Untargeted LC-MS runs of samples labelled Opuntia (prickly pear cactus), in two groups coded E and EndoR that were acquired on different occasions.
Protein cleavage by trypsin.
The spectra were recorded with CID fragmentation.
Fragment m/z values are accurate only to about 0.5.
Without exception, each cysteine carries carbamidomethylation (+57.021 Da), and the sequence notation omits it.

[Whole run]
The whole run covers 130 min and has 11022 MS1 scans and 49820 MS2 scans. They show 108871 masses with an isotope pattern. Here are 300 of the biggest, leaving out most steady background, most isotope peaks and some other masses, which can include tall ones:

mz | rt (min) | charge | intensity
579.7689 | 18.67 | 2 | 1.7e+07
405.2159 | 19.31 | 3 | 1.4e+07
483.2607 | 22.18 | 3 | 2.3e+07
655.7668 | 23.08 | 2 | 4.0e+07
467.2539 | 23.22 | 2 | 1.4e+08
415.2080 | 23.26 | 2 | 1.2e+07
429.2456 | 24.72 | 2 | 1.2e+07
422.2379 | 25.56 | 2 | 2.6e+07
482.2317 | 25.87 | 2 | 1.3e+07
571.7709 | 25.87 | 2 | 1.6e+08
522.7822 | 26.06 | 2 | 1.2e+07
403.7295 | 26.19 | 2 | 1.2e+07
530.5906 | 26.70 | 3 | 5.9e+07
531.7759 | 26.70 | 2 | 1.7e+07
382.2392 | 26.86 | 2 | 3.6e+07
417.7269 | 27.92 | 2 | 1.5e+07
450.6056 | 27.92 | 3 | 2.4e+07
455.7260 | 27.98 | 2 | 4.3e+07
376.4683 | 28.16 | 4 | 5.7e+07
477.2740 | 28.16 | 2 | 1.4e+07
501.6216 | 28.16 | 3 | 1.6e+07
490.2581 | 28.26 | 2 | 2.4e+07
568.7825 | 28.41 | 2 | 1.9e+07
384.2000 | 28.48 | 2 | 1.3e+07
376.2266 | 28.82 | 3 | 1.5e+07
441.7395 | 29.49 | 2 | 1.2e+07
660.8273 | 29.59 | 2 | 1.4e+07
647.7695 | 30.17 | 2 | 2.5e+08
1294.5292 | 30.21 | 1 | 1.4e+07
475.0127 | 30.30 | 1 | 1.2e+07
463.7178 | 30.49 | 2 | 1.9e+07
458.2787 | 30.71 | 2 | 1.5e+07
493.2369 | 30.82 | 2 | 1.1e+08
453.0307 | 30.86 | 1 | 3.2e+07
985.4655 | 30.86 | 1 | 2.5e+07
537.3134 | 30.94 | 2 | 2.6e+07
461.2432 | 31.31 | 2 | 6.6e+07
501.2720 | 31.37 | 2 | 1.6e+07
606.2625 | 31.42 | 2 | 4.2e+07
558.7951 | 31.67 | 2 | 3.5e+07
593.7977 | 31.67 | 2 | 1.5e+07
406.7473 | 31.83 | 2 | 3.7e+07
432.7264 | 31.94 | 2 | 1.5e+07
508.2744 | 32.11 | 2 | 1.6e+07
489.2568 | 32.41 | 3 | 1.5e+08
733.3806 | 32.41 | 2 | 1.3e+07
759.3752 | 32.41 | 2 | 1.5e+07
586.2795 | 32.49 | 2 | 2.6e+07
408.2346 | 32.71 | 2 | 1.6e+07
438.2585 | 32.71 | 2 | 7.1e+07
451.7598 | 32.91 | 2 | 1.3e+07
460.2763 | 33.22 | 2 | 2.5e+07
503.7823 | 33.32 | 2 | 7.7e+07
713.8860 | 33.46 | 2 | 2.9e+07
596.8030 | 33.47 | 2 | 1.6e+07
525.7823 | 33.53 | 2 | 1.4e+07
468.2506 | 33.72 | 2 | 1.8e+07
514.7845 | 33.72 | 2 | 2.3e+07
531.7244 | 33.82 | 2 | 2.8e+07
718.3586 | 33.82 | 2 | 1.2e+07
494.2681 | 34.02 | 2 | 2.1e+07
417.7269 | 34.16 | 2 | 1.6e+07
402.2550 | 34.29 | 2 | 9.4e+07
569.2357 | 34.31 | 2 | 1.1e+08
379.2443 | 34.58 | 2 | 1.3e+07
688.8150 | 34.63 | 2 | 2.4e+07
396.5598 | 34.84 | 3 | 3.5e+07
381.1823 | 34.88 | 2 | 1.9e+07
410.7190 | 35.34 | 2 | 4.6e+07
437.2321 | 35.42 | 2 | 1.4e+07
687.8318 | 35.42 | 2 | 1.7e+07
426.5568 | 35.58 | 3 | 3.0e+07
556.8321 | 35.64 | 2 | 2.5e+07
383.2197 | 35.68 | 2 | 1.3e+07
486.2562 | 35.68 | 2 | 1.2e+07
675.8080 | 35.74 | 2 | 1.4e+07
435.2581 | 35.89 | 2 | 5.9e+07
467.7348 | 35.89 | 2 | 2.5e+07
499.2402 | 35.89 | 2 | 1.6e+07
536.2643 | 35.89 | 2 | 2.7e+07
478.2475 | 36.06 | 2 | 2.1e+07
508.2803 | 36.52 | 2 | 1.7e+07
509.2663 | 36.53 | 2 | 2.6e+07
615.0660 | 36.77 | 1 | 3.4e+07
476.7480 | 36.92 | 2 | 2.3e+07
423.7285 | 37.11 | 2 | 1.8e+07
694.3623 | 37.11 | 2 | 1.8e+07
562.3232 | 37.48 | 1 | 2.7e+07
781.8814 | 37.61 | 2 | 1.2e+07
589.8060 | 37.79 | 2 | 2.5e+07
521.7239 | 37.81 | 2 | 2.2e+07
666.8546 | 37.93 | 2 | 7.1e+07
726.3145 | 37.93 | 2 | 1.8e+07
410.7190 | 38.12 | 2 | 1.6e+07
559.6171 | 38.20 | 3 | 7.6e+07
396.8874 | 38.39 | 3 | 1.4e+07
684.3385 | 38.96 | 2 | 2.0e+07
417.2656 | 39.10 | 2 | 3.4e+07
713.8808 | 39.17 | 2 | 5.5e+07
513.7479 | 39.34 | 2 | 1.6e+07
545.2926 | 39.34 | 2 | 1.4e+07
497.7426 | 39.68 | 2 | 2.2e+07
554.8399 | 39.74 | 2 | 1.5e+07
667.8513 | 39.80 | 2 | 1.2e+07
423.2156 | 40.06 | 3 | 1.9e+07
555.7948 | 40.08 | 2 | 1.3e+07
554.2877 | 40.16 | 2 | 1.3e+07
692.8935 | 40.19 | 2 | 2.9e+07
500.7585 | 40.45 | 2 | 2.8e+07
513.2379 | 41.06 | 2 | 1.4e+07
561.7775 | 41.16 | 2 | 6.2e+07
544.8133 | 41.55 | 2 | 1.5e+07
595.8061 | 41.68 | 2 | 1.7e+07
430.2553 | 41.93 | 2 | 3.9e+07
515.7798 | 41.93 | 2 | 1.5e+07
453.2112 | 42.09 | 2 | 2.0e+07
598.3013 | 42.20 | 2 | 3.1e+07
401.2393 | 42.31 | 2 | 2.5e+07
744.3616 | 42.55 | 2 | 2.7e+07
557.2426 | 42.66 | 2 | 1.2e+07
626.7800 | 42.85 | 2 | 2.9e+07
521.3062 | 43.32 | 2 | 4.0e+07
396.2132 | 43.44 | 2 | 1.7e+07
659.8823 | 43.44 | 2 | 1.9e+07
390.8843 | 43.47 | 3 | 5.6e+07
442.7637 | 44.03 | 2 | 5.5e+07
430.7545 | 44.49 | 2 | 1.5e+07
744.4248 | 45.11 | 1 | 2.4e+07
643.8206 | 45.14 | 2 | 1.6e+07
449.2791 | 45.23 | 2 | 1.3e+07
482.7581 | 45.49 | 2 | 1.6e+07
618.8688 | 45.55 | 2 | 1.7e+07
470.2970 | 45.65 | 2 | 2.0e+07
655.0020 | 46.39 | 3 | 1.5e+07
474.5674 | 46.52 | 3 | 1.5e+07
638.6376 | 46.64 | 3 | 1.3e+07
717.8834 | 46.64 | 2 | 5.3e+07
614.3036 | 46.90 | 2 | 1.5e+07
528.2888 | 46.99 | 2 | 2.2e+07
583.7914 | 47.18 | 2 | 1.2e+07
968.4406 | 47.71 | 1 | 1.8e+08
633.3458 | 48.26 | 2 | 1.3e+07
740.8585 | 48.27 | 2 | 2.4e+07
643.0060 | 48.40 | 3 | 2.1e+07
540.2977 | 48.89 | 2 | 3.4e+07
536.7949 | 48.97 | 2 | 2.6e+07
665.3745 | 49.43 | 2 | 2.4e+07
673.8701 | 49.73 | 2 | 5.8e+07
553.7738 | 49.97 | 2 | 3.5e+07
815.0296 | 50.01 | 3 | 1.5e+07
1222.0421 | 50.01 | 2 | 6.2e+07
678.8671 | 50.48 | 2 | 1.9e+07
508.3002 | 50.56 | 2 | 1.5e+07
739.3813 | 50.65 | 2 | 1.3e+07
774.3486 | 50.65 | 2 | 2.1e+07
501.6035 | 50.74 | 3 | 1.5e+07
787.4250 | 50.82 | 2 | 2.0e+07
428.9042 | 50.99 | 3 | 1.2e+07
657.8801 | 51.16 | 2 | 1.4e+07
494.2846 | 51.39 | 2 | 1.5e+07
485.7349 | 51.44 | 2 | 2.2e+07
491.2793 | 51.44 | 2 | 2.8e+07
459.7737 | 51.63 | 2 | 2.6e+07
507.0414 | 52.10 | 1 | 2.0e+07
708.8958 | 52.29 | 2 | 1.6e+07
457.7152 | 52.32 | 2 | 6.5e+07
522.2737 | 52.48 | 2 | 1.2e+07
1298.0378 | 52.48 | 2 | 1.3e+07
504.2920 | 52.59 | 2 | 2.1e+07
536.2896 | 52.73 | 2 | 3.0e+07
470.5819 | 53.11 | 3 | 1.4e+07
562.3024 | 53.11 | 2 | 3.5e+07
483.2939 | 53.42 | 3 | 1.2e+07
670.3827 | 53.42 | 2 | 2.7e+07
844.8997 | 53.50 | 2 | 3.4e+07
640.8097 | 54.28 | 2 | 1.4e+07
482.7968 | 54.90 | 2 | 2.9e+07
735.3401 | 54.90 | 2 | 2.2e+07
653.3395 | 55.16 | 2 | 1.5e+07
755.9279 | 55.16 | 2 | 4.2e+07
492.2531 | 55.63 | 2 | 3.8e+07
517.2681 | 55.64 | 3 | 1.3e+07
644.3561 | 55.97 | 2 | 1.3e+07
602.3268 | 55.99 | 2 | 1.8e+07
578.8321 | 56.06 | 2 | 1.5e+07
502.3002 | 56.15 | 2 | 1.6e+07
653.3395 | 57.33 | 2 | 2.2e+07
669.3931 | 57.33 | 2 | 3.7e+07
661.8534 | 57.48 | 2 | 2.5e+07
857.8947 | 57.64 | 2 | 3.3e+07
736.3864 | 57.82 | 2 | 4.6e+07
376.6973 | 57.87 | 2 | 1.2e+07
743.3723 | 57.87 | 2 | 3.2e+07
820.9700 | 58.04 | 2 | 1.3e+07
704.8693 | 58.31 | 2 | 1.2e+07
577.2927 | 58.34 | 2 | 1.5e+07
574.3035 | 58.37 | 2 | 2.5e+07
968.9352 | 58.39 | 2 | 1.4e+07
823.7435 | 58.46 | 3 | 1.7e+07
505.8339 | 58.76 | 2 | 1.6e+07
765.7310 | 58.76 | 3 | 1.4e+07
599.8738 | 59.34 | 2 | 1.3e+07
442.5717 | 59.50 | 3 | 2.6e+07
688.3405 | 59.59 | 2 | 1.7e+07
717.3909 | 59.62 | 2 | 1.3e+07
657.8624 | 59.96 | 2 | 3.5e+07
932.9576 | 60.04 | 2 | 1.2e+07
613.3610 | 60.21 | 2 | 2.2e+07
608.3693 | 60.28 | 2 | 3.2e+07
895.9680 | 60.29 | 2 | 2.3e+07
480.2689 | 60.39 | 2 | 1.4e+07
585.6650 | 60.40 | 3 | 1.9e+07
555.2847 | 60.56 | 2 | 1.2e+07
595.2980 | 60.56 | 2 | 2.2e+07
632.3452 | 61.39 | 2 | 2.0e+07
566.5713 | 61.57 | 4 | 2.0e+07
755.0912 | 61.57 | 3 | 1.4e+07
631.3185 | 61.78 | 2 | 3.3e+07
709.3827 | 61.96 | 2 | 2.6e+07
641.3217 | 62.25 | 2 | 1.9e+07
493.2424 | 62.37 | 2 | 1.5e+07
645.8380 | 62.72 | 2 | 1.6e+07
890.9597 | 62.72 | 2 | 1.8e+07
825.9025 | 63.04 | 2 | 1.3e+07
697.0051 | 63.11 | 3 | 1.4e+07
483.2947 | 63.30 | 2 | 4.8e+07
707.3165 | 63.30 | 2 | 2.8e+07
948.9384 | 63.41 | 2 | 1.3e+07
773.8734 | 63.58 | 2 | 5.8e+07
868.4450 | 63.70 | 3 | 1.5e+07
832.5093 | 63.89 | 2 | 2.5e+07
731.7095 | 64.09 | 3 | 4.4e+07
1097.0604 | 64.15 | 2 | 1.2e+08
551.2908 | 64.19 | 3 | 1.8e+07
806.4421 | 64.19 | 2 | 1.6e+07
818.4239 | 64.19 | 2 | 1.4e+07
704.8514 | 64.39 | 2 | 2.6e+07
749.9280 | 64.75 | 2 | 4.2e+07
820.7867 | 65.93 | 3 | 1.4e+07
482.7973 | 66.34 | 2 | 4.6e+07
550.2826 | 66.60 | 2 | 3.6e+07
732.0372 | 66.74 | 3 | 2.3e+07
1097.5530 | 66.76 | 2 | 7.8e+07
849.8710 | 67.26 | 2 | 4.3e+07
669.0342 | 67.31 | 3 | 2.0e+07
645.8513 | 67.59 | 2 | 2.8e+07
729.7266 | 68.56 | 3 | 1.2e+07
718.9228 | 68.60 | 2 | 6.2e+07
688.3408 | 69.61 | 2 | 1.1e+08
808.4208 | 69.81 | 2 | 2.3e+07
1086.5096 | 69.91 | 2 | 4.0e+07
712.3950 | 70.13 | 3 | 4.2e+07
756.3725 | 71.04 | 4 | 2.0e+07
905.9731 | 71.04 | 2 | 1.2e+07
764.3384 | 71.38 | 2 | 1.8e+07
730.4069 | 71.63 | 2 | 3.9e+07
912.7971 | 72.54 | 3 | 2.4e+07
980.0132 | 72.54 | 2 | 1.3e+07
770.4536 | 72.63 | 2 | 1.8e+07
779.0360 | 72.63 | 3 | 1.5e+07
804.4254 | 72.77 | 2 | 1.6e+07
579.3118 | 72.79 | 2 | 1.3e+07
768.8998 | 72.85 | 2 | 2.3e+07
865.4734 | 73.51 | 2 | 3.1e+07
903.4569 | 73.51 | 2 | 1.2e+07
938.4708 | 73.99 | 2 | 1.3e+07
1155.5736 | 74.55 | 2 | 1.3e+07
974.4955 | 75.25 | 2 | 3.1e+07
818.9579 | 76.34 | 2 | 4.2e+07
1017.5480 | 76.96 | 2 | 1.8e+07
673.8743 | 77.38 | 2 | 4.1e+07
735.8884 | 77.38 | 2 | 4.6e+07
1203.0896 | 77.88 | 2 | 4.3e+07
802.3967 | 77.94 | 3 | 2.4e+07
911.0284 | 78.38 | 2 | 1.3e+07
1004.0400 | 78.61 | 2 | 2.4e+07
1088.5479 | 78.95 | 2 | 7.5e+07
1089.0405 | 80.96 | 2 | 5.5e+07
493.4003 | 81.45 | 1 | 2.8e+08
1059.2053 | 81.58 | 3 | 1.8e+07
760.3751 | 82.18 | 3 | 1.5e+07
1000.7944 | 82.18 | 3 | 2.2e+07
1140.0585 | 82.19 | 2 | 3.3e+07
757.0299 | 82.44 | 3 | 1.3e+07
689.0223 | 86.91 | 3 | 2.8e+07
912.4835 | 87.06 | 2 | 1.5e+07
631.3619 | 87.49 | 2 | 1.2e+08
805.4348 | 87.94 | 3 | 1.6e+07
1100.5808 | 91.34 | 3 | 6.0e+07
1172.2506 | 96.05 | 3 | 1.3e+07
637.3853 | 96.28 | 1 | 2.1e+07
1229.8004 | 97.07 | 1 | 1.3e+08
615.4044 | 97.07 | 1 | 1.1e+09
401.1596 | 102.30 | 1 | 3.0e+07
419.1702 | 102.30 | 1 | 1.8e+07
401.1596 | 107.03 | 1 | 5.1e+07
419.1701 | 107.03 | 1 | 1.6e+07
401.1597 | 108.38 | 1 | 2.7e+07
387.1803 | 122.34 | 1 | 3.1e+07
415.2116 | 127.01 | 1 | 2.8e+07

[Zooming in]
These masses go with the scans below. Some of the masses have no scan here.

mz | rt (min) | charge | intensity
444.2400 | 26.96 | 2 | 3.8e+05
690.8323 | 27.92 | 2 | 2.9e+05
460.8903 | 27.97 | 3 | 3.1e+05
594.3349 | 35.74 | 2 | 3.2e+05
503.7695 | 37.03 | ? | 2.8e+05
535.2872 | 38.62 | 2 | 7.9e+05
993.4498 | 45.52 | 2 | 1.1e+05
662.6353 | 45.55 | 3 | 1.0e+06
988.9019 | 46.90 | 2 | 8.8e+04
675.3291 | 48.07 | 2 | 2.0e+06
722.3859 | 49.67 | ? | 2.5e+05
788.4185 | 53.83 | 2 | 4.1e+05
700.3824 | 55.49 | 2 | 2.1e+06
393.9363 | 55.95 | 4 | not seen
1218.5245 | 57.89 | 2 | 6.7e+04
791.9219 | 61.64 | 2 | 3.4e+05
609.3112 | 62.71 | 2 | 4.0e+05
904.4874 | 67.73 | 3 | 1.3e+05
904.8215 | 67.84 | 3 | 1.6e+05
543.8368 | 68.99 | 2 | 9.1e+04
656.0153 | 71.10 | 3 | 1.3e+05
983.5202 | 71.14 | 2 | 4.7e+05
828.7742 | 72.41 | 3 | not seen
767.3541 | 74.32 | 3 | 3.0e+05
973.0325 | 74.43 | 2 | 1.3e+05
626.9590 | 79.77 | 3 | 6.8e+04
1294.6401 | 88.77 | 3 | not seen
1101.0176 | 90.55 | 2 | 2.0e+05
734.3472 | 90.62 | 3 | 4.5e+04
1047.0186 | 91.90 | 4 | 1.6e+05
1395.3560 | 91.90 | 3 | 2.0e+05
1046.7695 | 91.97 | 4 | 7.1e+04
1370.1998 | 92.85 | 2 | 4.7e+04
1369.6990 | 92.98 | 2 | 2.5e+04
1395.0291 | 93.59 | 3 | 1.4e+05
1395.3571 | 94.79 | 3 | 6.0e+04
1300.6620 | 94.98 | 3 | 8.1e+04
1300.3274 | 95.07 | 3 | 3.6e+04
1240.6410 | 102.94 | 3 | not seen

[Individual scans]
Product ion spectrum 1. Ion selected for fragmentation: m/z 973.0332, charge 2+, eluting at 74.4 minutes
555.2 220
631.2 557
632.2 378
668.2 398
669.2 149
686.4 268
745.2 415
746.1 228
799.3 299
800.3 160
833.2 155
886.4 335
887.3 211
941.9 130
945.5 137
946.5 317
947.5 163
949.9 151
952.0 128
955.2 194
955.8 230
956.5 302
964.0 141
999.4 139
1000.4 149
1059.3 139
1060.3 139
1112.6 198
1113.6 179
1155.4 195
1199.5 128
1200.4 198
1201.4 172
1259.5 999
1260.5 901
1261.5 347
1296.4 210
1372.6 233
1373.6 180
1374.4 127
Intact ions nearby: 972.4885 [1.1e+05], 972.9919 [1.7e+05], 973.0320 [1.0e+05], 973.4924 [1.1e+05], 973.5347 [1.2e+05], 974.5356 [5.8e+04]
Identified fragments: 799.3 [y7], 886.4 [y8 +S], 999.4 [y9 +L], 1259.5 [y11 +PY], 1372.6 [y12 +L], 686.4 [b7], 946.5 [b9 +PY], 1059.3 [b10 +L], 555.2 [b6-H2O], 668.2 [b7-H2O], 964.0 [parent-H2O++], 669.2 [b7-H2O iso1], 800.3 [y7 iso1], 887.3 [y8 iso1], 947.5 [b9 iso1], 1260.5 [y11 iso1], 1373.6 [y12 iso1]
Proposed peptide: IGTGMILPYLSPQLTGQR
Posterior probability: 90%
Alternatives: none close

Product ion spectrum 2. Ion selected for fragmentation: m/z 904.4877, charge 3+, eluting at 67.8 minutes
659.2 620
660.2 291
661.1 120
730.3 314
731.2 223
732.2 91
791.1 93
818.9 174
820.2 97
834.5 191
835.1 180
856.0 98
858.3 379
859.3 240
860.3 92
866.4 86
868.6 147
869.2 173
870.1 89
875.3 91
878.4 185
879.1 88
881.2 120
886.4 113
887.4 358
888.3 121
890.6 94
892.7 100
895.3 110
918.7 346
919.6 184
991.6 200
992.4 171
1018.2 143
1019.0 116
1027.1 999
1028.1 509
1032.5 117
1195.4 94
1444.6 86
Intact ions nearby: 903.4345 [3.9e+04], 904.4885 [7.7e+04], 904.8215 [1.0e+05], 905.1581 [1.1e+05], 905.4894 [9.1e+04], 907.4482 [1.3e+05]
Identified fragments: 659.2 [y6], 730.3 [y7 +A], 858.3 [y8 +Q], 835.1 [y15++], 878.4 [b16++], 991.6 [b18++ +VQ], 1027.1 [b19++ +A]
Proposed peptide: VVSNFIAQAIRDEPLTVQAPGTQTR
Posterior probability: 60%
Alternatives: VVSNFIAQALRDEPLTVQAPGTQTR, 30%

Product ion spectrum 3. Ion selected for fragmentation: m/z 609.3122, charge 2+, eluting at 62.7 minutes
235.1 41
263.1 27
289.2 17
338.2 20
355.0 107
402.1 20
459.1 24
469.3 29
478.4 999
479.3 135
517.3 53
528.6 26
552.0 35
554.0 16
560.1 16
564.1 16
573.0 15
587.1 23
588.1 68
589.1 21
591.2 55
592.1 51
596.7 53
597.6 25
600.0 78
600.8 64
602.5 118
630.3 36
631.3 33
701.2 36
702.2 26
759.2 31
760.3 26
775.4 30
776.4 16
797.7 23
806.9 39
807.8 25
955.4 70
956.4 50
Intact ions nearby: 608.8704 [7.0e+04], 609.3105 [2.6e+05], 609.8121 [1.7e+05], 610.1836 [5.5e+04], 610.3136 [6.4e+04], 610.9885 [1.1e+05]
Identified fragments: 289.2 [y2 +NR], 402.1 [y3 +L], 517.3 [y4 +D], 630.3 [y5 +L], 759.2 [y6 +E], 955.4 [y8 +PV], 478.4 [y8++], 263.1 [b2 +DF], 459.1 [b4 +PV], 588.1 [b5 +E], 701.2 [b6 +L], 235.1 [a2], 589.1 [b5 iso1], 956.4 [y8 iso1]
Proposed peptide: DFPVELDLNR
Posterior probability: 99%
Alternatives: none close

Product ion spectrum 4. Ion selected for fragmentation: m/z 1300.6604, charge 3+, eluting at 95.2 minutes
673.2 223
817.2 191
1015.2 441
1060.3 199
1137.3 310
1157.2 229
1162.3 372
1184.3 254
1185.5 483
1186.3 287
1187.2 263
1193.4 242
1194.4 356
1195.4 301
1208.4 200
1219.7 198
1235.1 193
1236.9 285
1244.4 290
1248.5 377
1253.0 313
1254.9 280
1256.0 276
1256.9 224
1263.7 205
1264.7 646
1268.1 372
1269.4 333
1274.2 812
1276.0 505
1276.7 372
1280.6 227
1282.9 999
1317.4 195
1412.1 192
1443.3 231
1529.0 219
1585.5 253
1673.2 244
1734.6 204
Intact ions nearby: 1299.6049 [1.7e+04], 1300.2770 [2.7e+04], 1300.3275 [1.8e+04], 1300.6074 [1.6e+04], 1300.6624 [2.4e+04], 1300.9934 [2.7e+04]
Identified fragments: 673.2 [y6], 1185.5 [y12], 1194.4 [y23++], 1412.1 [y26++ +LHW], 1162.3 [b21++], 1529.0 [b28++], 1060.3 [b19-H2O++ or y20++], 1186.3 [y12 iso1]
Proposed peptide: LGLSSVDLYQLHWPGIWGNEGYIDGLGDAVEQGLVK at M+1
Posterior probability: 75%
Alternatives: LGLSSVDLYQLHWPGIWGN(+0.98)EGYIDGLGDAVEQGLVK, 5%

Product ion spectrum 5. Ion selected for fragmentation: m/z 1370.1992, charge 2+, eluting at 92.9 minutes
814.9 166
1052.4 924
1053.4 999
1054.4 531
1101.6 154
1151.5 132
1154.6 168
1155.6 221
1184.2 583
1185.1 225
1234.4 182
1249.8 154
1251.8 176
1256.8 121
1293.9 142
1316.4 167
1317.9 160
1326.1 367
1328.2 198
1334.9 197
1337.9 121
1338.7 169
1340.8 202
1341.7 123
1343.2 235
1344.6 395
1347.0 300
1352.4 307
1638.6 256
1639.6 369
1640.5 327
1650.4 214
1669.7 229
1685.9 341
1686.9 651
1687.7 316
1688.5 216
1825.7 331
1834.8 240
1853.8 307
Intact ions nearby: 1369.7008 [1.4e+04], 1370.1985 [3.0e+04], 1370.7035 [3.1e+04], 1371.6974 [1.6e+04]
Identified fragments: 1052.4 [y10], 1151.5 [y11 +V], 1638.6 [y16], 1686.9 [b17], 1834.8 [y18-H2O], 1687.7 [b17 iso1]
Proposed peptide: TALDSIDGITIGSLDDVPGGAVTTFFR at M+1
Posterior probability: 60%
Alternatives: LILGTHTSDDFPNYLM(+15.99)VANVHLPR, 20%

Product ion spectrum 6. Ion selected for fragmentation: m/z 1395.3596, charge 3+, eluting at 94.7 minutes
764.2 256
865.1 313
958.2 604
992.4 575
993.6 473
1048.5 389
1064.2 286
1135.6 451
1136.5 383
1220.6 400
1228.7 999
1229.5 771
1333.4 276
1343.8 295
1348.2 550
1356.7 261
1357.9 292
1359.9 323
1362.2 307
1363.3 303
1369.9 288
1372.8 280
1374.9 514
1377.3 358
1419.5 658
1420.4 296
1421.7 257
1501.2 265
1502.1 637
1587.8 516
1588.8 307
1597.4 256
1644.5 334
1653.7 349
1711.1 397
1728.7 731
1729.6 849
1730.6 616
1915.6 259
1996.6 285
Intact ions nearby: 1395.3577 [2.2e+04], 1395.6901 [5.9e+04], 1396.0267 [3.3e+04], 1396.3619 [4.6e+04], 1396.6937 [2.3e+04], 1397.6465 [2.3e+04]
Identified fragments: 764.2 [y8], 992.4 [y10 +LN(+0.98)], 1362.2 [y13 +QEI], 1419.5 [y14 +G], 1728.7 [y17 +PIV], 1501.2 [y29++], 1135.6 [b21++], 1228.7 [b22++ +W], 1653.7 [b30++], 1711.1 [b31++ +N(+0.98)], 1915.6 [a18], 1333.4 [b24++ or y26++], 1587.8 [y31++ or b29-H2O++], 1363.3 [y13 iso1], 1420.4 [y14 iso1], 1729.6 [y17 iso1]
Proposed peptide: FSNYEAWLGDPTHIGPSAQVVWPIVGQEILN(+0.98)GDVGGGFR
Posterior probability: 85%
Alternatives: none close

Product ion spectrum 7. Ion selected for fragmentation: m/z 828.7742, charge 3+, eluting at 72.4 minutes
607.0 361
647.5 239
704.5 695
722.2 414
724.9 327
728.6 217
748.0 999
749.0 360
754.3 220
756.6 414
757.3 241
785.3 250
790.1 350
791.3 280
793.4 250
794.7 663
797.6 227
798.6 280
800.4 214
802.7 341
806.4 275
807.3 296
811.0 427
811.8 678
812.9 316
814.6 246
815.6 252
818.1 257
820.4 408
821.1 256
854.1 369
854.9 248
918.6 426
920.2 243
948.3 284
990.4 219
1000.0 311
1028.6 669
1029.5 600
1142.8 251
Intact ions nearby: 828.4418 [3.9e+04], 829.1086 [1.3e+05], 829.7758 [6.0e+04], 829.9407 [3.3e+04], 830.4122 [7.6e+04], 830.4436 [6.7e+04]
Identified fragments: 647.5 [y11++], 748.0 [y14++ +SGG], 797.6 [y15++ +V], 854.1 [y16++ +L], 918.6 [y17++ +E], 1000.0 [y18++ +Y], 1028.6 [y19++ +G], 1142.8 [y21++ +DL], 990.4 [b9], 704.5 [y13++ or b14++]
Proposed peptide: LSDLGYELVSGGTDNHLVLVNLR
Posterior probability: 90%
Alternatives: none close

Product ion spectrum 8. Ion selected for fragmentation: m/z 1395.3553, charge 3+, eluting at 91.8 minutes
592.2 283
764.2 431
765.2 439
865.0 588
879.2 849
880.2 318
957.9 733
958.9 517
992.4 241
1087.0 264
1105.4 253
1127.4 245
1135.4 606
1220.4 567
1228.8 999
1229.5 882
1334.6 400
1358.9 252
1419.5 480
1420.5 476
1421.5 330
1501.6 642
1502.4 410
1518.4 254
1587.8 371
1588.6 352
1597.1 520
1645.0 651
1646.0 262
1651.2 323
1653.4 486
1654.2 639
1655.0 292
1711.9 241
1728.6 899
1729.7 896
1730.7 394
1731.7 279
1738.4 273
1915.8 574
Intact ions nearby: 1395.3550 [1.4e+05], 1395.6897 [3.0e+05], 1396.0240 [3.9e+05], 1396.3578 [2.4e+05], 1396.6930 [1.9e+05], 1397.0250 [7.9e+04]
Same precursor as scan 6, but 3 min earlier. Shared peaks include scan 6's b21++, b22++, b30++, y8, y10, y14 and y17.
Identified fragments: 592.2 [y6], 764.2 [y8 +GD], 879.2 [y9 +N(+0.98)], 992.4 [y10 +L], 1105.4 [y11 +I], 1419.5 [y14 +GQE], 1728.6 [y17 +PIV], 865.0 [y17++], 957.9 [y18++ +W], 1135.4 [b21++], 1228.8 [b22++ +W], 1597.1 [b29++], 1653.4 [b30++ +L], 1518.4 [b13 or y15], 1587.8 [y31++ or b29-H2O++], 880.2 [y9 iso1], 1420.5 [y14 iso1], 1729.7 [y17 iso1]
Proposed peptide: FSNYEAWLGDPTHIGPSAQVVWPIVGQEILN(+0.98)GDVGGGFR
Posterior probability: 85%
Alternatives: none close

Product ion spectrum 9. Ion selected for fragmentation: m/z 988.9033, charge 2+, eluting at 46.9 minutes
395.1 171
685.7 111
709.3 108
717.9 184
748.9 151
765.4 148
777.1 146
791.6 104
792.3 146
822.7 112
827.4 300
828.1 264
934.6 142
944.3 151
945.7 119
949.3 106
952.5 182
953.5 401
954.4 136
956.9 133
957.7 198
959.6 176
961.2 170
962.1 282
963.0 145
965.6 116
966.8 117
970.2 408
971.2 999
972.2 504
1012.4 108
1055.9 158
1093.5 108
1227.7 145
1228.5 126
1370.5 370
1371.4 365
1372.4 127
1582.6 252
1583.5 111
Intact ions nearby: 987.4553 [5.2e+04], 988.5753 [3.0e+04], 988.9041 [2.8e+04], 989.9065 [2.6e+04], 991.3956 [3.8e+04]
Identified fragments: 1370.5 [y12], 685.7 [y12++], 1582.6 [y14 +PD], 827.4 [y15++ +A], 395.1 [b3 +YCA], 961.2 [b8], 944.3 [b8-NH3], 1371.4 [y12 iso1], 1583.5 [y14 iso1]
Proposed peptide: YCAPDPEQDFSQGYDGK
Posterior probability: 90%
Alternatives: none close

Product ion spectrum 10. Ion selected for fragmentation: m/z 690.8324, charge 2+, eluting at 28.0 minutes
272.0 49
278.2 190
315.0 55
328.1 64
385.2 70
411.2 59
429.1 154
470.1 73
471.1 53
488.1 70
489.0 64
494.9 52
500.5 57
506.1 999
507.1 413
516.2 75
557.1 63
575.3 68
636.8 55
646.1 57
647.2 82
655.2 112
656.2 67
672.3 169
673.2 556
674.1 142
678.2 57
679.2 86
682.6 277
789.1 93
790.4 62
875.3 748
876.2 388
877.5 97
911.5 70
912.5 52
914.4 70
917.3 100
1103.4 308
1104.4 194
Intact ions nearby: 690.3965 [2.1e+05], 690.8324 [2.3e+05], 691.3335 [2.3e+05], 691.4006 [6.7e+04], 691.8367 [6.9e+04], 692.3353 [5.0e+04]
Identified fragments: 278.2 [y2 +MK], 875.3 [y8], 506.1 [b4], 917.3 [b8], 1103.4 [b10 +AD], 429.1 [y8-H2O++], 488.1 [b4-H2O], 672.3 [b6-H2O], 673.2 [b6-NH3 or y6-H2O], 682.6 [parent-NH3++], 507.1 [b4 iso1], 876.2 [y8 iso1], 1104.4 [b10 iso1]
Proposed peptide: RFSDPSVQADMK
Posterior probability: 90%
Alternatives: none close

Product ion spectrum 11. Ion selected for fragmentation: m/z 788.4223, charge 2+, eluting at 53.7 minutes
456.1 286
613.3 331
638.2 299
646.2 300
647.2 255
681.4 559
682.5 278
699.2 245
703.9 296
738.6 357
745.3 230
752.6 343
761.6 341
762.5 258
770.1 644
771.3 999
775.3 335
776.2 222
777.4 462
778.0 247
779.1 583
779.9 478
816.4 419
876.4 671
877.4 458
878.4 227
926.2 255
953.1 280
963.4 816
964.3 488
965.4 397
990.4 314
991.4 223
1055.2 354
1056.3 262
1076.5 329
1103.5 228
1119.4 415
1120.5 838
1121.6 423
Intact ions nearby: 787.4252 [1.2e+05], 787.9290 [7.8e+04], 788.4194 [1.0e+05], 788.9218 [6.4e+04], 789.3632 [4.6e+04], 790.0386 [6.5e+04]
Identified fragments: 745.3 [y6], 816.4 [y7 +A], 963.4 [y8 +F], 1076.5 [y9 +I], 613.3 [b5], 779.1 [parent-H2O++], 964.3 [y8 iso1]
Proposed peptide: KEELIFALQEAER
Posterior probability: 90%
Alternatives: none close

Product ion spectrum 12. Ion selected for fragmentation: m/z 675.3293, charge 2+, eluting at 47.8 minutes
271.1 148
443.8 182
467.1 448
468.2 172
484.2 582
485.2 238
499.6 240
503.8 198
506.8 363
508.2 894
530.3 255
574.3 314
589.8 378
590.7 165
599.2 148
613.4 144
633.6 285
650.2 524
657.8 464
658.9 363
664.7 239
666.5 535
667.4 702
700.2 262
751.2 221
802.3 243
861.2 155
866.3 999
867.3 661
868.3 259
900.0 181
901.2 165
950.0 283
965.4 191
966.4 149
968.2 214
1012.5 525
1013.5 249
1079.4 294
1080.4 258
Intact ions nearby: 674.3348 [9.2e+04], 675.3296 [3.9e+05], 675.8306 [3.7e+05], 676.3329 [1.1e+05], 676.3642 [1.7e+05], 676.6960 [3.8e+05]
Identified fragments: 650.2 [y6], 751.2 [y7 +T], 866.3 [y8 +D], 965.4 [y9 +V], 1079.4 [y10 +N], 589.8 [y11++ +V], 271.1 [b3 +GNV], 484.2 [b5 +NV], 599.2 [b6 +D], 700.2 [b7 +T], 467.1 [b5-NH3], 666.5 [parent-H2O++], 468.2 [b5-NH3 iso1], 485.2 [b5 iso1], 867.3 [y8 iso1], 966.4 [y9 iso1]
Proposed peptide: GNVNVDTPFGAMK
Posterior probability: 99%
Alternatives: none close

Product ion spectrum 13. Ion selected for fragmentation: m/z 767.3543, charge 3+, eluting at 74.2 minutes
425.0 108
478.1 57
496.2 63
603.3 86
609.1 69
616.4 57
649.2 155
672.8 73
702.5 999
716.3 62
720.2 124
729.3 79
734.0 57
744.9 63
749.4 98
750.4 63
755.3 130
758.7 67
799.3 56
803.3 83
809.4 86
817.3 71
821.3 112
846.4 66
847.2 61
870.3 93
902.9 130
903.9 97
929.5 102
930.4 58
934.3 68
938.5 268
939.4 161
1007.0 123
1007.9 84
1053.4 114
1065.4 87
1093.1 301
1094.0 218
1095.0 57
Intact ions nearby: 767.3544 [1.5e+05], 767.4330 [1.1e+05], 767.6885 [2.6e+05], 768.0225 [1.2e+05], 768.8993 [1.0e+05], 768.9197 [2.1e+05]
Identified fragments: 425.0 [y4], 496.2 [y5 +A], 799.3 [y15++], 846.4 [b15++], 902.9 [b16++ +I], 938.5 [b17++ +A], 1007.0 [b18++ +H], 1093.1 [b20++ +DG], 720.2 [y7-NH3], 929.5 [b17-H2O++]
Proposed peptide: FHSVTMPN(+0.98)GMEFALQIAHDGP
Posterior probability: 60%
Alternatives: FHSVTMPNGMEFALQ(+0.98)IAHDGP, 10%

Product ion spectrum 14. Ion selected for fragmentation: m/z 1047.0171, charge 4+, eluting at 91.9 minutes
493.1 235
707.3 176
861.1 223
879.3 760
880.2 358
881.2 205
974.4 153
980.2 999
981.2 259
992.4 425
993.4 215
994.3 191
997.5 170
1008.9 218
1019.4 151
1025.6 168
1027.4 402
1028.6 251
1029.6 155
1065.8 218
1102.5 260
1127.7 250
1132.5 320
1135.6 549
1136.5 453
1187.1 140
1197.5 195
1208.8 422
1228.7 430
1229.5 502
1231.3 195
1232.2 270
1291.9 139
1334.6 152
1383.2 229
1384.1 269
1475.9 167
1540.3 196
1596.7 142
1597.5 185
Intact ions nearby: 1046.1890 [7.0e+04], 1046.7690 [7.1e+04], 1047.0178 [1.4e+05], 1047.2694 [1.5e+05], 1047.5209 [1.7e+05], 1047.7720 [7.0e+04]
Identified fragments: 493.1 [y5], 707.3 [y7 +DV], 879.3 [y9 +N(+0.98)G], 992.4 [y10 +L], 1135.6 [b21++], 1228.7 [b22++ +W], 1383.2 [b25++ +PIV], 1475.9 [b27++ +GQ], 1540.3 [b28++ +E], 1596.7 [b29++ +I], 974.4 [y10-H2O], 1027.4 [b19-H2O++], 880.2 [y9 iso1]
Proposed peptide: FSNYEAWLGDPTHIGPSAQVVWPIVGQEILN(+0.98)GDVGGGFR at M+1
Posterior probability: 60%
Alternatives: none close

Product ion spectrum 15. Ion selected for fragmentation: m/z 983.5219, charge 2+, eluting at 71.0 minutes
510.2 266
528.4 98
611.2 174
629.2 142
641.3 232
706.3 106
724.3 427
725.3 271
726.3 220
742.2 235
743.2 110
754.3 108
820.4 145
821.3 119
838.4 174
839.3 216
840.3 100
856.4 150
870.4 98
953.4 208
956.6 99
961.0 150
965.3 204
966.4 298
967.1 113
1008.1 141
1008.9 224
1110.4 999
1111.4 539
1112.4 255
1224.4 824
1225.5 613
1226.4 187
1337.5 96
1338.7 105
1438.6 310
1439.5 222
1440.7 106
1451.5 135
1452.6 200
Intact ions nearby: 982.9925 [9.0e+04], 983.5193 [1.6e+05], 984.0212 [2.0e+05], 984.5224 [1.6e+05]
Identified fragments: 641.3 [y5], 754.3 [y6 +I], 1110.4 [y10], 1224.4 [y11 +N], 1337.5 [y12 +L], 1438.6 [y13 +T], 629.2 [b6], 742.2 [b7 +L], 856.4 [b8 +N], 953.4 [b9 +P], 611.2 [b6-H2O], 724.3 [b7-H2O], 838.4 [b8-H2O], 839.3 [b8-NH3], 510.2 [b5-H2O or y4], 743.2 [b7 iso1], 840.3 [b8-NH3 iso1], 1111.4 [y10 iso1], 1225.5 [y11 iso1], 1439.5 [y13 iso1]
Proposed peptide: LTEAITLNPTSAIMYATR
Posterior probability: 90%
Alternatives: none close

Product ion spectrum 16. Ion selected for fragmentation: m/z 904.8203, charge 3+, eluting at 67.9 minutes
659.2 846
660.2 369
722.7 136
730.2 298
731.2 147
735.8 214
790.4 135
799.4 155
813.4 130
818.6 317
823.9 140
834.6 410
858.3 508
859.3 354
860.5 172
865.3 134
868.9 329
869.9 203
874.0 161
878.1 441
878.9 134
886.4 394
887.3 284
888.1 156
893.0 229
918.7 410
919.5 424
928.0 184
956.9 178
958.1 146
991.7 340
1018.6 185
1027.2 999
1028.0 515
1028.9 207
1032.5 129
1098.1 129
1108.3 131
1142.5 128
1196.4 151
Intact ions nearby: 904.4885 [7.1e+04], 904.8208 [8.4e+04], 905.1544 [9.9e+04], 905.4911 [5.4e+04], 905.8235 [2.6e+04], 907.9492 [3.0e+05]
Identified fragments: 659.2 [y6], 730.2 [y7 +A], 991.7 [y18++], 1027.2 [y19++ +A], 878.1 [b16++], 722.7 [y20+++ or b13++], 928.0 [b17++ or y17++]
Proposed peptide: VVSNFIAQAIRDEPLTVQ(+0.98)APGTQTR
Posterior probability: 40%
Alternatives: none close

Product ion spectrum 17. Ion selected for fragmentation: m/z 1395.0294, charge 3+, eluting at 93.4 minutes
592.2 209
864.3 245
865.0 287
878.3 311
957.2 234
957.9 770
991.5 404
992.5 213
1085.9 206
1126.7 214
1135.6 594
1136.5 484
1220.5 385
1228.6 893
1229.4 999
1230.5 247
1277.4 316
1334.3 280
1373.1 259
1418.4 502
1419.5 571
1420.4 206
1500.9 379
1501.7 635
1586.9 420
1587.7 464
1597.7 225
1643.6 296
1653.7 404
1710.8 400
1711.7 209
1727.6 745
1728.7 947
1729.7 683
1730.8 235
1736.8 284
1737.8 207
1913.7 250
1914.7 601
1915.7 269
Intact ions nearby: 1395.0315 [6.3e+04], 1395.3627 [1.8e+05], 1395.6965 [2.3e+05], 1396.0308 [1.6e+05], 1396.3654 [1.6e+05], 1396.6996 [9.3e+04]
Compared with scan 8, this peptide measures about 0.98 Da lighter. Shared peaks include that scan's b21++, b22++, b30++ and y6.
Identified fragments: 592.2 [y6], 878.3 [y9 +NGD], 991.5 [y10 +L], 1418.4 [y14], 1727.6 [y17 +PIV], 864.3 [y17++], 1913.7 [y18 +W], 957.2 [y18++], 1500.9 [y29++], 1586.9 [y31++ +GD], 1643.6 [y32++ +L], 1736.8 [y33++ +W], 1085.9 [b20++], 1135.6 [b21++ +V], 1228.6 [b22++ +W], 1277.4 [b23++ +P], 1653.7 [b30++], 1126.7 [b21-H2O++], 1587.7 [b29-H2O++], 1710.8 [b31++ or y17-NH3], 992.5 [y10 iso1], 1728.7 [y17 iso1]
Proposed peptide: FSNYEAWLGDPTHIGPSAQVVWPIVGQEILNGDVGGGFR
Posterior probability: 90%
Alternatives: none close

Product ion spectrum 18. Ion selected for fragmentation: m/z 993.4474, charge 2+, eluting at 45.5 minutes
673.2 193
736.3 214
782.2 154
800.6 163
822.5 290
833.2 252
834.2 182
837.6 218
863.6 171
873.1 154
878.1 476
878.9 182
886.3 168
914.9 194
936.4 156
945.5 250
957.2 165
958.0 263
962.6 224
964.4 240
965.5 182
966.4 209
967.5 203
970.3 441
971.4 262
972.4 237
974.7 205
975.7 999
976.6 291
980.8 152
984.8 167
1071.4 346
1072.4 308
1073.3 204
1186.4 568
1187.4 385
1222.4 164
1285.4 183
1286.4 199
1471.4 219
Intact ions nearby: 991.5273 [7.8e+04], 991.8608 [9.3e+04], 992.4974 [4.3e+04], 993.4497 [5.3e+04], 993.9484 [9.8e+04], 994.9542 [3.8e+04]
Identified fragments: 673.2 [y5], 833.2 [y6 +C], 970.3 [y7 +H], 1071.4 [y8 +T], 1186.4 [y9 +D], 1285.4 [y10 +V], 1471.4 [y11 +W], 736.3 [y11++], 822.5 [y13++ +GD], 886.3 [y14++ +Q], 782.2 [b7-H2O], 971.4 [y7 iso1], 1187.4 [y9 iso1]
Proposed peptide: ITQGDWVDTHCQWSPR
Posterior probability: 99%
Alternatives: none close

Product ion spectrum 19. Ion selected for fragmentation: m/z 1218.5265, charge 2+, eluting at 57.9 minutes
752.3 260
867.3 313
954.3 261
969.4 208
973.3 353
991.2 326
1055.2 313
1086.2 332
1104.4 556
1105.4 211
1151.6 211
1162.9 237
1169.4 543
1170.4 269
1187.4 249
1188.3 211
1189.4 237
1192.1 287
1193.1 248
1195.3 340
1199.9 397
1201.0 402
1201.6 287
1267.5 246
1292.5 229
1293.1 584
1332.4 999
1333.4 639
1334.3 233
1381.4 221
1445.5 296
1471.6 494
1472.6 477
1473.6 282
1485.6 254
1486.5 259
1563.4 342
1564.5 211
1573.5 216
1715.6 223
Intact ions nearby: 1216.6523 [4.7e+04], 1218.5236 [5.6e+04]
Identified fragments: 752.3 [y6], 867.3 [y7 +N(+0.98)], 954.3 [y8 +S], 1055.2 [y9 +T], 1169.4 [y10 +N], 1332.4 [y11 +Y], 1445.5 [y12 +I], 1573.5 [y14 +GA], 991.2 [b10], 1104.4 [b11 +I], 1267.5 [b12 +Y], 1381.4 [b13 +N], 973.3 [b10-H2O], 1105.4 [b11 iso1], 1170.4 [y10 iso1], 1333.4 [y11 iso1]
Proposed peptide: SAEMVTDEGAIYNTSN(+0.98)GGYNWR
Posterior probability: 85%
Alternatives: none close

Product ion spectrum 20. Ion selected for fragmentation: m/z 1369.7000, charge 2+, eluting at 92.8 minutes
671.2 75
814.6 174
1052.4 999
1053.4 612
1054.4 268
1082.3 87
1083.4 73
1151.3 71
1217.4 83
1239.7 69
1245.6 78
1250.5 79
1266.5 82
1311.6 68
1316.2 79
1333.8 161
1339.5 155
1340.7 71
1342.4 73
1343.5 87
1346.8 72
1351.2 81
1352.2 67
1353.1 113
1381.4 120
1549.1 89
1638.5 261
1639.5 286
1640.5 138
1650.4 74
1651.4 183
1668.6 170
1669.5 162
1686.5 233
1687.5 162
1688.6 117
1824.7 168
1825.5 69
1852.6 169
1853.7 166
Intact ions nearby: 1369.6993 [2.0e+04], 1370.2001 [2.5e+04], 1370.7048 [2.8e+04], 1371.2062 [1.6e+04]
Identified fragments: 671.2 [y5], 1052.4 [y10], 1151.3 [y11 +V], 1266.5 [y12 +D], 1381.4 [y13 +D], 1638.5 [y16 +GSL], 1852.6 [y18 +TI], 1686.5 [b17], 1082.3 [b11-H2O], 1339.5 [b14-H2O], 1668.6 [b17-H2O], 1053.4 [y10 iso1], 1083.4 [b11-H2O iso1], 1639.5 [y16 iso1], 1669.5 [b17-H2O iso1], 1687.5 [b17 iso1], 1853.7 [y18 iso1]
Proposed peptide: TALDSIDGITIGSLDDVPGGAVTTFFR
Posterior probability: 90%
Alternatives: none close

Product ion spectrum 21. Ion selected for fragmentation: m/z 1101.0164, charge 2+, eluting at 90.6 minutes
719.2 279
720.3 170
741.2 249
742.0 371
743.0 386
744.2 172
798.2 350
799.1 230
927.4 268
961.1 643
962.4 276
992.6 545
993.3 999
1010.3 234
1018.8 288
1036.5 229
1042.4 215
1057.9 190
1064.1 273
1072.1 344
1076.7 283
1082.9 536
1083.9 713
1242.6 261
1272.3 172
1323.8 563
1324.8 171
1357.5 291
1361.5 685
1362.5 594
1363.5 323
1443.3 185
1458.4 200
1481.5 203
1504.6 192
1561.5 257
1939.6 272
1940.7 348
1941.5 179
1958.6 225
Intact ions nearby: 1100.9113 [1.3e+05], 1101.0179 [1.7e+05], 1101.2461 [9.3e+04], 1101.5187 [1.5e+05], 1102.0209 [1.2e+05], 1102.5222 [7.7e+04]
Identified fragments: 743.0 [y7], 927.4 [y9 +AL], 1042.4 [y10 +D], 1242.6 [y12 +SL], 1357.5 [y13 +D], 1504.6 [y14 +F], 1561.5 [y15 +G], 1458.4 [b13], 1939.6 [b18-H2O], 1940.7 [b18-H2O iso1]
Proposed peptide: MSNFCGFDSLDALIDATVPK
Posterior probability: 90%
Alternatives: none close

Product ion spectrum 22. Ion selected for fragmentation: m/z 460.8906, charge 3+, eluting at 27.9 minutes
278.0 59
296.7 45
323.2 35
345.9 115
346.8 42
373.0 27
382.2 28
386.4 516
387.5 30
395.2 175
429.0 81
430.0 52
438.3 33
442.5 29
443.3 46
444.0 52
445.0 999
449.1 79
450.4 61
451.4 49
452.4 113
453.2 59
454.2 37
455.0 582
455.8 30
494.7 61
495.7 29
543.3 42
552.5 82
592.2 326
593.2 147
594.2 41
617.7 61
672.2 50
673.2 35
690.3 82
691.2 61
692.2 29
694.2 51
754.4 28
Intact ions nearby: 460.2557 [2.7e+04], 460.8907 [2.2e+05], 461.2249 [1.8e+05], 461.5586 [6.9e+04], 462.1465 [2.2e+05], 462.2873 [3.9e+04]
Identified fragments: 278.0 [y2 +MK], 592.2 [y5 +QAD], 438.3 [y8++ +PSV], 690.3 [b6], 395.2 [b7++ +V], 494.7 [b9++ +QA], 552.5 [b10++ +D], 617.7 [b11++ +M], 386.4 [b7-H2O++], 345.9 [b6++ or y6++], 455.0 [parent-H2O+++], 593.2 [y5 iso1]
Proposed peptide: RFSDPSVQADMK
Posterior probability: 99%
Alternatives: none close

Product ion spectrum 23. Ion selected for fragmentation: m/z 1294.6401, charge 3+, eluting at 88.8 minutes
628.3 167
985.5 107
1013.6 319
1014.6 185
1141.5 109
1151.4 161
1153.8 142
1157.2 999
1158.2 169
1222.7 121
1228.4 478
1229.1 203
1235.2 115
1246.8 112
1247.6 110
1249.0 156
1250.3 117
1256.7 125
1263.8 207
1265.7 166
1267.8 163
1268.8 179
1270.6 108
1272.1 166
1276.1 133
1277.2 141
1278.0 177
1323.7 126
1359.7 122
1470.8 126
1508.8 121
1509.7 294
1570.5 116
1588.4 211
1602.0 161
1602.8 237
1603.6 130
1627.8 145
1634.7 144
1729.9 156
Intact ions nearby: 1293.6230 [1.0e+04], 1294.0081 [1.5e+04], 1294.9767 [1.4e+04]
Identified fragments: 628.3 [y5], 1323.7 [y12], 1013.6 [y19++], 1634.7 [y32++], 1270.6 [b25-H2O++], 1627.8 [b32++ or a16]
Proposed peptide: KGEWLPGLASPAYLN(+0.98)GSLPGDNGFDPLGLAEDPENLR at M+1
Posterior probability: 40%
Alternatives: KGEWLPGLASPAYLNGSLPGDN(+0.98)GFDPLGLAEDPENLR at M+1, 20%

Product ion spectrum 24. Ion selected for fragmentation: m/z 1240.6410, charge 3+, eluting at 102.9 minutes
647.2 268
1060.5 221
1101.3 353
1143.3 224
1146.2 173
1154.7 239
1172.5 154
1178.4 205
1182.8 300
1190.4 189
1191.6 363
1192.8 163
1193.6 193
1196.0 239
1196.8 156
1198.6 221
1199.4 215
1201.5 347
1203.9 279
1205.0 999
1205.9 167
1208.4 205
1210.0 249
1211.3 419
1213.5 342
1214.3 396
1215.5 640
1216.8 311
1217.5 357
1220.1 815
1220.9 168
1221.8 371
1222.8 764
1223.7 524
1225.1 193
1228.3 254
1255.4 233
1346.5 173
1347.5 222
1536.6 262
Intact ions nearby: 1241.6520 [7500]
Identified fragments: 647.2 [y5], 1178.4 [y19++], 1101.3 [b28+++], 1190.4 [b21-H2O++], 1536.6 [y12 or b26++]
Proposed peptide: LPDARPLINVCDRFGFVPDLTHYLYVNNMLR at M+1
Posterior probability: 40%
Alternatives: none close

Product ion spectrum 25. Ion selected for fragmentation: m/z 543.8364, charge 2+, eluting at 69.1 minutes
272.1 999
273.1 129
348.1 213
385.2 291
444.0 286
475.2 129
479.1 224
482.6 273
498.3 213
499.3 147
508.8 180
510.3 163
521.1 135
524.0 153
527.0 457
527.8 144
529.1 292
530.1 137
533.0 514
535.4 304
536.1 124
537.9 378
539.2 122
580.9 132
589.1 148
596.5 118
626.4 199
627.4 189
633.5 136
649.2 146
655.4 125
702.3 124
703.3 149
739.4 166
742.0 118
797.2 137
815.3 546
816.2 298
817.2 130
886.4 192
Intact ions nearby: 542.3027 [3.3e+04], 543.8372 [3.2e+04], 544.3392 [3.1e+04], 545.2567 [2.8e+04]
Identified fragments: 272.1 [y2 +PR], 385.2 [y3 +L], 498.3 [y4 +I], 626.4 [y5 +Q], 739.4 [y6 +L], 886.4 [y7 +F], 348.1 [b3 +SLF], 589.1 [b5 +LQ], 702.3 [b6 +I], 815.3 [b7 +L], 816.2 [b7 iso1]
Proposed peptide: SLFLQILPR
Posterior probability: 85%
Alternatives: none close

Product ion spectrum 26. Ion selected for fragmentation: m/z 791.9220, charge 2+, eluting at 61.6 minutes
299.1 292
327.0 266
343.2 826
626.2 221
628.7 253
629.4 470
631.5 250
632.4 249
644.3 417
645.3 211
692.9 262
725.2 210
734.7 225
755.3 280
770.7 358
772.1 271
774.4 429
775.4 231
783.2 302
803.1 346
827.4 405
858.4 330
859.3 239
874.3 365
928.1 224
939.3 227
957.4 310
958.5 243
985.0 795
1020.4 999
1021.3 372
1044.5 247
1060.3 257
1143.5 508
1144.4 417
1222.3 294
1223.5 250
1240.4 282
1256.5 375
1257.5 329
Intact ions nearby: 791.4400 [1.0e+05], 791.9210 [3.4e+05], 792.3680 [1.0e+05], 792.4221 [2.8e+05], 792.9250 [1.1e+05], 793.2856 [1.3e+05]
Identified fragments: 343.2 [y3 +PVK], 644.3 [y6 +STI], 858.4 [y8 +DV], 957.4 [y9 +V], 1143.5 [y11 +GE], 1256.5 [y12 +I], 628.7 [y12++], 327.0 [b2 +YY], 725.2 [b6], 939.3 [b8 +DV], 1240.4 [b11 +STI], 299.1 [a2], 626.2 [b5 or y6-H2O], 783.2 [parent-H2O++], 645.3 [y6 iso1], 958.5 [y9 iso1], 1144.4 [y11 iso1], 1257.5 [y12 iso1]
Proposed peptide: YYIGEVDVSTIPVK
Posterior probability: 90%
Alternatives: none close

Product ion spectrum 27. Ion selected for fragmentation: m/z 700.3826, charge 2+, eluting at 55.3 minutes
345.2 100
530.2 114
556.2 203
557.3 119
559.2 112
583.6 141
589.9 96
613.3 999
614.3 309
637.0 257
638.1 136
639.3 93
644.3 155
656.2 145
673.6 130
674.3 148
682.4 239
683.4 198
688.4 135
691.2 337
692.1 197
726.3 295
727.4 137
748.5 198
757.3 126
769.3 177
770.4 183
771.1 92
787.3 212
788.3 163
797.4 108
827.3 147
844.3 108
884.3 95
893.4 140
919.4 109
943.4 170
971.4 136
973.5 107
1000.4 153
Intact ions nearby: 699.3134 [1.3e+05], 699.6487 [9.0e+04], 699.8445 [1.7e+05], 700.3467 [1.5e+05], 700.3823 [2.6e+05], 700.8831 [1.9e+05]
Identified fragments: 556.2 [y6], 613.3 [y7 +G], 726.3 [y8 +L], 797.4 [y9 +A], 884.3 [y10 +S], 971.4 [y11 +S], 674.3 [b6], 787.3 [b7 +L], 844.3 [b8 +G], 656.2 [b6-H2O], 769.3 [b7-H2O], 691.2 [parent-H2O++], 614.3 [y7 iso1], 727.4 [y8 iso1]
Proposed peptide: EWISSALGPAAVAK
Posterior probability: 90%
Alternatives: none close

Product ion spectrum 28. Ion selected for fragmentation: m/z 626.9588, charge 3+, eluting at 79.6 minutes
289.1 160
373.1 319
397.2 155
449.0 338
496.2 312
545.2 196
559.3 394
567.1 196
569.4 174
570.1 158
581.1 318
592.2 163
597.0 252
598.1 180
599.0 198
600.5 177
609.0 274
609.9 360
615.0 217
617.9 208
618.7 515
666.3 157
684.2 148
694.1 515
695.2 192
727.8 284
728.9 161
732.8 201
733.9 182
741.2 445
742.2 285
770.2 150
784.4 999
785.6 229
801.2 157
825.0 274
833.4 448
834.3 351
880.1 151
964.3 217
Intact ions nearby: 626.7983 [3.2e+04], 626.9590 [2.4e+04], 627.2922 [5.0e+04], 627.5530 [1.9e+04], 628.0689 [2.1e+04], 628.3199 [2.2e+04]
Identified fragments: 397.2 [y3 +SYK], 597.0 [y5 +SL], 684.2 [y6 +S], 741.2 [y7 +G], 618.7 [y11++], 833.4 [y15++], 545.2 [b5], 570.1 [b10++], 666.3 [y6-H2O]
Proposed peptide: NVAEMVFSEMGSSLSYK
Posterior probability: 90%
Alternatives: none close

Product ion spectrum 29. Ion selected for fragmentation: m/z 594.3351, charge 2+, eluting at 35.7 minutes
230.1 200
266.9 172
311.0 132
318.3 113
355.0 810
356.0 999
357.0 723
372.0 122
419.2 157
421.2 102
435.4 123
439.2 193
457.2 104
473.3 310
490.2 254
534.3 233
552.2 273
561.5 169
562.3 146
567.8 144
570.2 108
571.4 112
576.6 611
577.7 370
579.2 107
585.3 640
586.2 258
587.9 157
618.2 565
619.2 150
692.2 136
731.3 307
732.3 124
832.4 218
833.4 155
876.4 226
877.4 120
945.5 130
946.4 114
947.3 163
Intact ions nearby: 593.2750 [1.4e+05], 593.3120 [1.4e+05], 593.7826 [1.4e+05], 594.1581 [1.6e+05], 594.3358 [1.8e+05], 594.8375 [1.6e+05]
Identified fragments: 419.2 [y4], 490.2 [y5 +A], 618.2 [y6 +Q], 731.3 [y7 +I], 832.4 [y8 +T], 945.5 [y9 +L], 473.3 [y9++], 356.0 [b3 +EIL], 457.2 [b4 +T], 570.2 [b5 +I], 439.2 [b4-H2O], 552.2 [b5-H2O], 585.3 [parent-H2O++], 619.2 [y6 iso1], 732.3 [y7 iso1]
Proposed peptide: EILTIQATGNK
Posterior probability: 99%
Alternatives: none close

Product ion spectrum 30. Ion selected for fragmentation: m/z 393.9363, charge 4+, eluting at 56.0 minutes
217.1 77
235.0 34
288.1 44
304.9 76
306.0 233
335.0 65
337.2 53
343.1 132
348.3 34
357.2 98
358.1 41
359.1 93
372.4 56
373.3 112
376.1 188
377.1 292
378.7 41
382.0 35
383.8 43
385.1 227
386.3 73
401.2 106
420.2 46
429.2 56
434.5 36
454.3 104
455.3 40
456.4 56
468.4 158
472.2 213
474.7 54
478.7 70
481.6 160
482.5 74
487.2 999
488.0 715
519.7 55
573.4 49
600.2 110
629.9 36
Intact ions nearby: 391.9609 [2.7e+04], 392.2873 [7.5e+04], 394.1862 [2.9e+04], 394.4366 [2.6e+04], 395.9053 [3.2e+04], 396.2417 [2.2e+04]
Identified fragments: 343.1 [y3 +VPK], 472.2 [y4 +E], 373.3 [b6], 454.3 [y4-H2O], 487.2 [b8 or y10++]
Proposed peptide: GGGGSGGGGGGGSIGEEVPK
Posterior probability: 80%
Alternatives: SM(+15.99)HVEPDTSTVPEK, 10%

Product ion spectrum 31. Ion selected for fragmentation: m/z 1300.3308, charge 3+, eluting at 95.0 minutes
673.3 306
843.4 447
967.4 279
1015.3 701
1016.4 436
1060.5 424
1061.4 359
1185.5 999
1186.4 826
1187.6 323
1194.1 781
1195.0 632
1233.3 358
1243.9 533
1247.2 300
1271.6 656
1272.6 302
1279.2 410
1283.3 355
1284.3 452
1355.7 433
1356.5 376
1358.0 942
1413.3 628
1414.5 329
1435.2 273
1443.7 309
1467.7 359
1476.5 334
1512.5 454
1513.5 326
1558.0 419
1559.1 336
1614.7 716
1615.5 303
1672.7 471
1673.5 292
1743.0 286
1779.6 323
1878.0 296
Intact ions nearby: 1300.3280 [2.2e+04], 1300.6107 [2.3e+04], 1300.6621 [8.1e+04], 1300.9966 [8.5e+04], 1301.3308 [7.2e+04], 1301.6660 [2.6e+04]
Identified fragments: 673.3 [y6], 843.4 [y8 +AV], 1015.3 [y10 +GD], 1185.5 [y12 +GL], 967.4 [y19++], 1060.5 [y20++ +W], 1194.1 [y23++ +PGI], 1355.7 [y25++ +HW], 1476.5 [y27++ +QL], 1558.0 [y28++ +Y], 1614.7 [y29++ +L], 1512.5 [b13], 1358.0 [b24++], 1243.9 [b22++ or y34+++], 1016.4 [y10 iso1], 1186.4 [y12 iso1], 1513.5 [b13 iso1]
Proposed peptide: LGLSSVDLYQLHWPGIWGNEGYIDGLGDAVEQGLVK
Posterior probability: 90%
Alternatives: none close

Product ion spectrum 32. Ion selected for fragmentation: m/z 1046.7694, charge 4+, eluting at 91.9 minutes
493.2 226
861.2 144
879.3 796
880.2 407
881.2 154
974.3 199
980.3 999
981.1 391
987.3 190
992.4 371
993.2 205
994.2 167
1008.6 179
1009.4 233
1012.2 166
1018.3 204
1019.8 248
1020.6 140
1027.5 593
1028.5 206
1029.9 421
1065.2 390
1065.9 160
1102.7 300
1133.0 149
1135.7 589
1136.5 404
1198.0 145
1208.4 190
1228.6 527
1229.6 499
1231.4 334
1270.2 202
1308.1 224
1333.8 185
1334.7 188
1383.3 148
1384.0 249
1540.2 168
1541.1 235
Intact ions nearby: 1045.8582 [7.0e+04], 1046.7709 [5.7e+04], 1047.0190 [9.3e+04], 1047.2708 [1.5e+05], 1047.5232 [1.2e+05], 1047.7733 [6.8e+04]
Same neutral mass as scan 8, in a different charge state and at about the same time. Shared peaks include scan 8's b21++, b22++, y9 and y10.
Identified fragments: 493.2 [y5], 879.3 [y9], 992.4 [y10 +L], 1135.7 [b21++], 1228.6 [b22++ +W], 1383.3 [b25++ +PIV], 1540.2 [b28++ +GQE], 861.2 [y9-H2O], 974.3 [y10-H2O], 1027.5 [b19-H2O++], 1333.8 [b24++ or y26++], 880.2 [y9 iso1], 993.2 [y10 iso1]
Proposed peptide: FSNYEAWLGDPTHIGPSAQVVWPIVGQEILN(+0.98)GDVGGGFR
Posterior probability: 55%
Alternatives: none close

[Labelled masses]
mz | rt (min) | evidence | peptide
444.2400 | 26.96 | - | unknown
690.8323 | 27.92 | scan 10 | RFSDPSVQADMK
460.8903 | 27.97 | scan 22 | RFSDPSVQADMK
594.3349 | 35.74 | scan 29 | EILTIQATGNK
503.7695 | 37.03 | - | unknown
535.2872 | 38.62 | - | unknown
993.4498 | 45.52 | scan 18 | ITQGDWVDTHCQWSPR
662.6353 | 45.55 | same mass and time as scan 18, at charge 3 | ITQGDWVDTHCQWSPR
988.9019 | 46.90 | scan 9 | YCAPDPEQDFSQGYDGK
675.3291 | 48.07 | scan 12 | GNVNVDTPFGAMK
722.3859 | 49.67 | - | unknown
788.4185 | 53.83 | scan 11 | KEELIFALQEAER
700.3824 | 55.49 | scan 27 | EWISSALGPAAVAK
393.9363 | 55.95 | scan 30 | GGGGSGGGGGGGSIGEEVPK (uncertain)
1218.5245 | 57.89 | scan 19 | SAEMVTDEGAIYNTSN(+0.98)GGYNWR
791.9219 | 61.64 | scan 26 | YYIGEVDVSTIPVK
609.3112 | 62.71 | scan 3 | DFPVELDLNR
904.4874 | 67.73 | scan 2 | VVSNFIAQAIRDEPLTVQAPGTQTR (I or L uncertain)
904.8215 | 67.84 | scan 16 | VVSNFIAQAIRDEPLTVQ(+0.98)APGTQTR (only a guess)
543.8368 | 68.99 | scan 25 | SLFLQILPR
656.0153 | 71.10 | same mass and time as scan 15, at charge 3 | LTEAITLNPTSAIMYATR
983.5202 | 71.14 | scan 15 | LTEAITLNPTSAIMYATR
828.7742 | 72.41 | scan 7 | LSDLGYELVSGGTDNHLVLVNLR
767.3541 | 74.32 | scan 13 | FHSVTMPN(+0.98)GMEFALQIAHDGP (uncertain)
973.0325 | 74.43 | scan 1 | IGTGMILPYLSPQLTGQR
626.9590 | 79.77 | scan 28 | NVAEMVFSEMGSSLSYK
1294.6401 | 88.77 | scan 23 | KGEWLPGLASPAYLN(+0.98)GSLPGDNGFDPLGLAEDPENLR at M+1 (only a guess)
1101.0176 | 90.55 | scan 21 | MSNFCGFDSLDALIDATVPK
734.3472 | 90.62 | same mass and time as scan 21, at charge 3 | MSNFCGFDSLDALIDATVPK
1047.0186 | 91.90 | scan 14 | FSNYEAWLGDPTHIGPSAQVVWPIVGQEILN(+0.98)GDVGGGFR at M+1 (uncertain)
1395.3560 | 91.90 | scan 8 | FSNYEAWLGDPTHIGPSAQVVWPIVGQEILN(+0.98)GDVGGGFR
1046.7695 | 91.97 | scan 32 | FSNYEAWLGDPTHIGPSAQVVWPIVGQEILN(+0.98)GDVGGGFR (uncertain)
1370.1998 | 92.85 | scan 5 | TALDSIDGITIGSLDDVPGGAVTTFFR at M+1 (uncertain)
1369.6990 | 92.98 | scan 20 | TALDSIDGITIGSLDDVPGGAVTTFFR
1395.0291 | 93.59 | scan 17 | FSNYEAWLGDPTHIGPSAQVVWPIVGQEILNGDVGGGFR
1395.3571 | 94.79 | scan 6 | FSNYEAWLGDPTHIGPSAQVVWPIVGQEILN(+0.98)GDVGGGFR
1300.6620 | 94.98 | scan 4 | LGLSSVDLYQLHWPGIWGNEGYIDGLGDAVEQGLVK at M+1 (uncertain)
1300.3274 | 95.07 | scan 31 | LGLSSVDLYQLHWPGIWGNEGYIDGLGDAVEQGLVK
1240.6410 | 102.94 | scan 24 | LPDARPLINVCDRFGFVPDLTHYLYVNNMLR at M+1 (only a guess)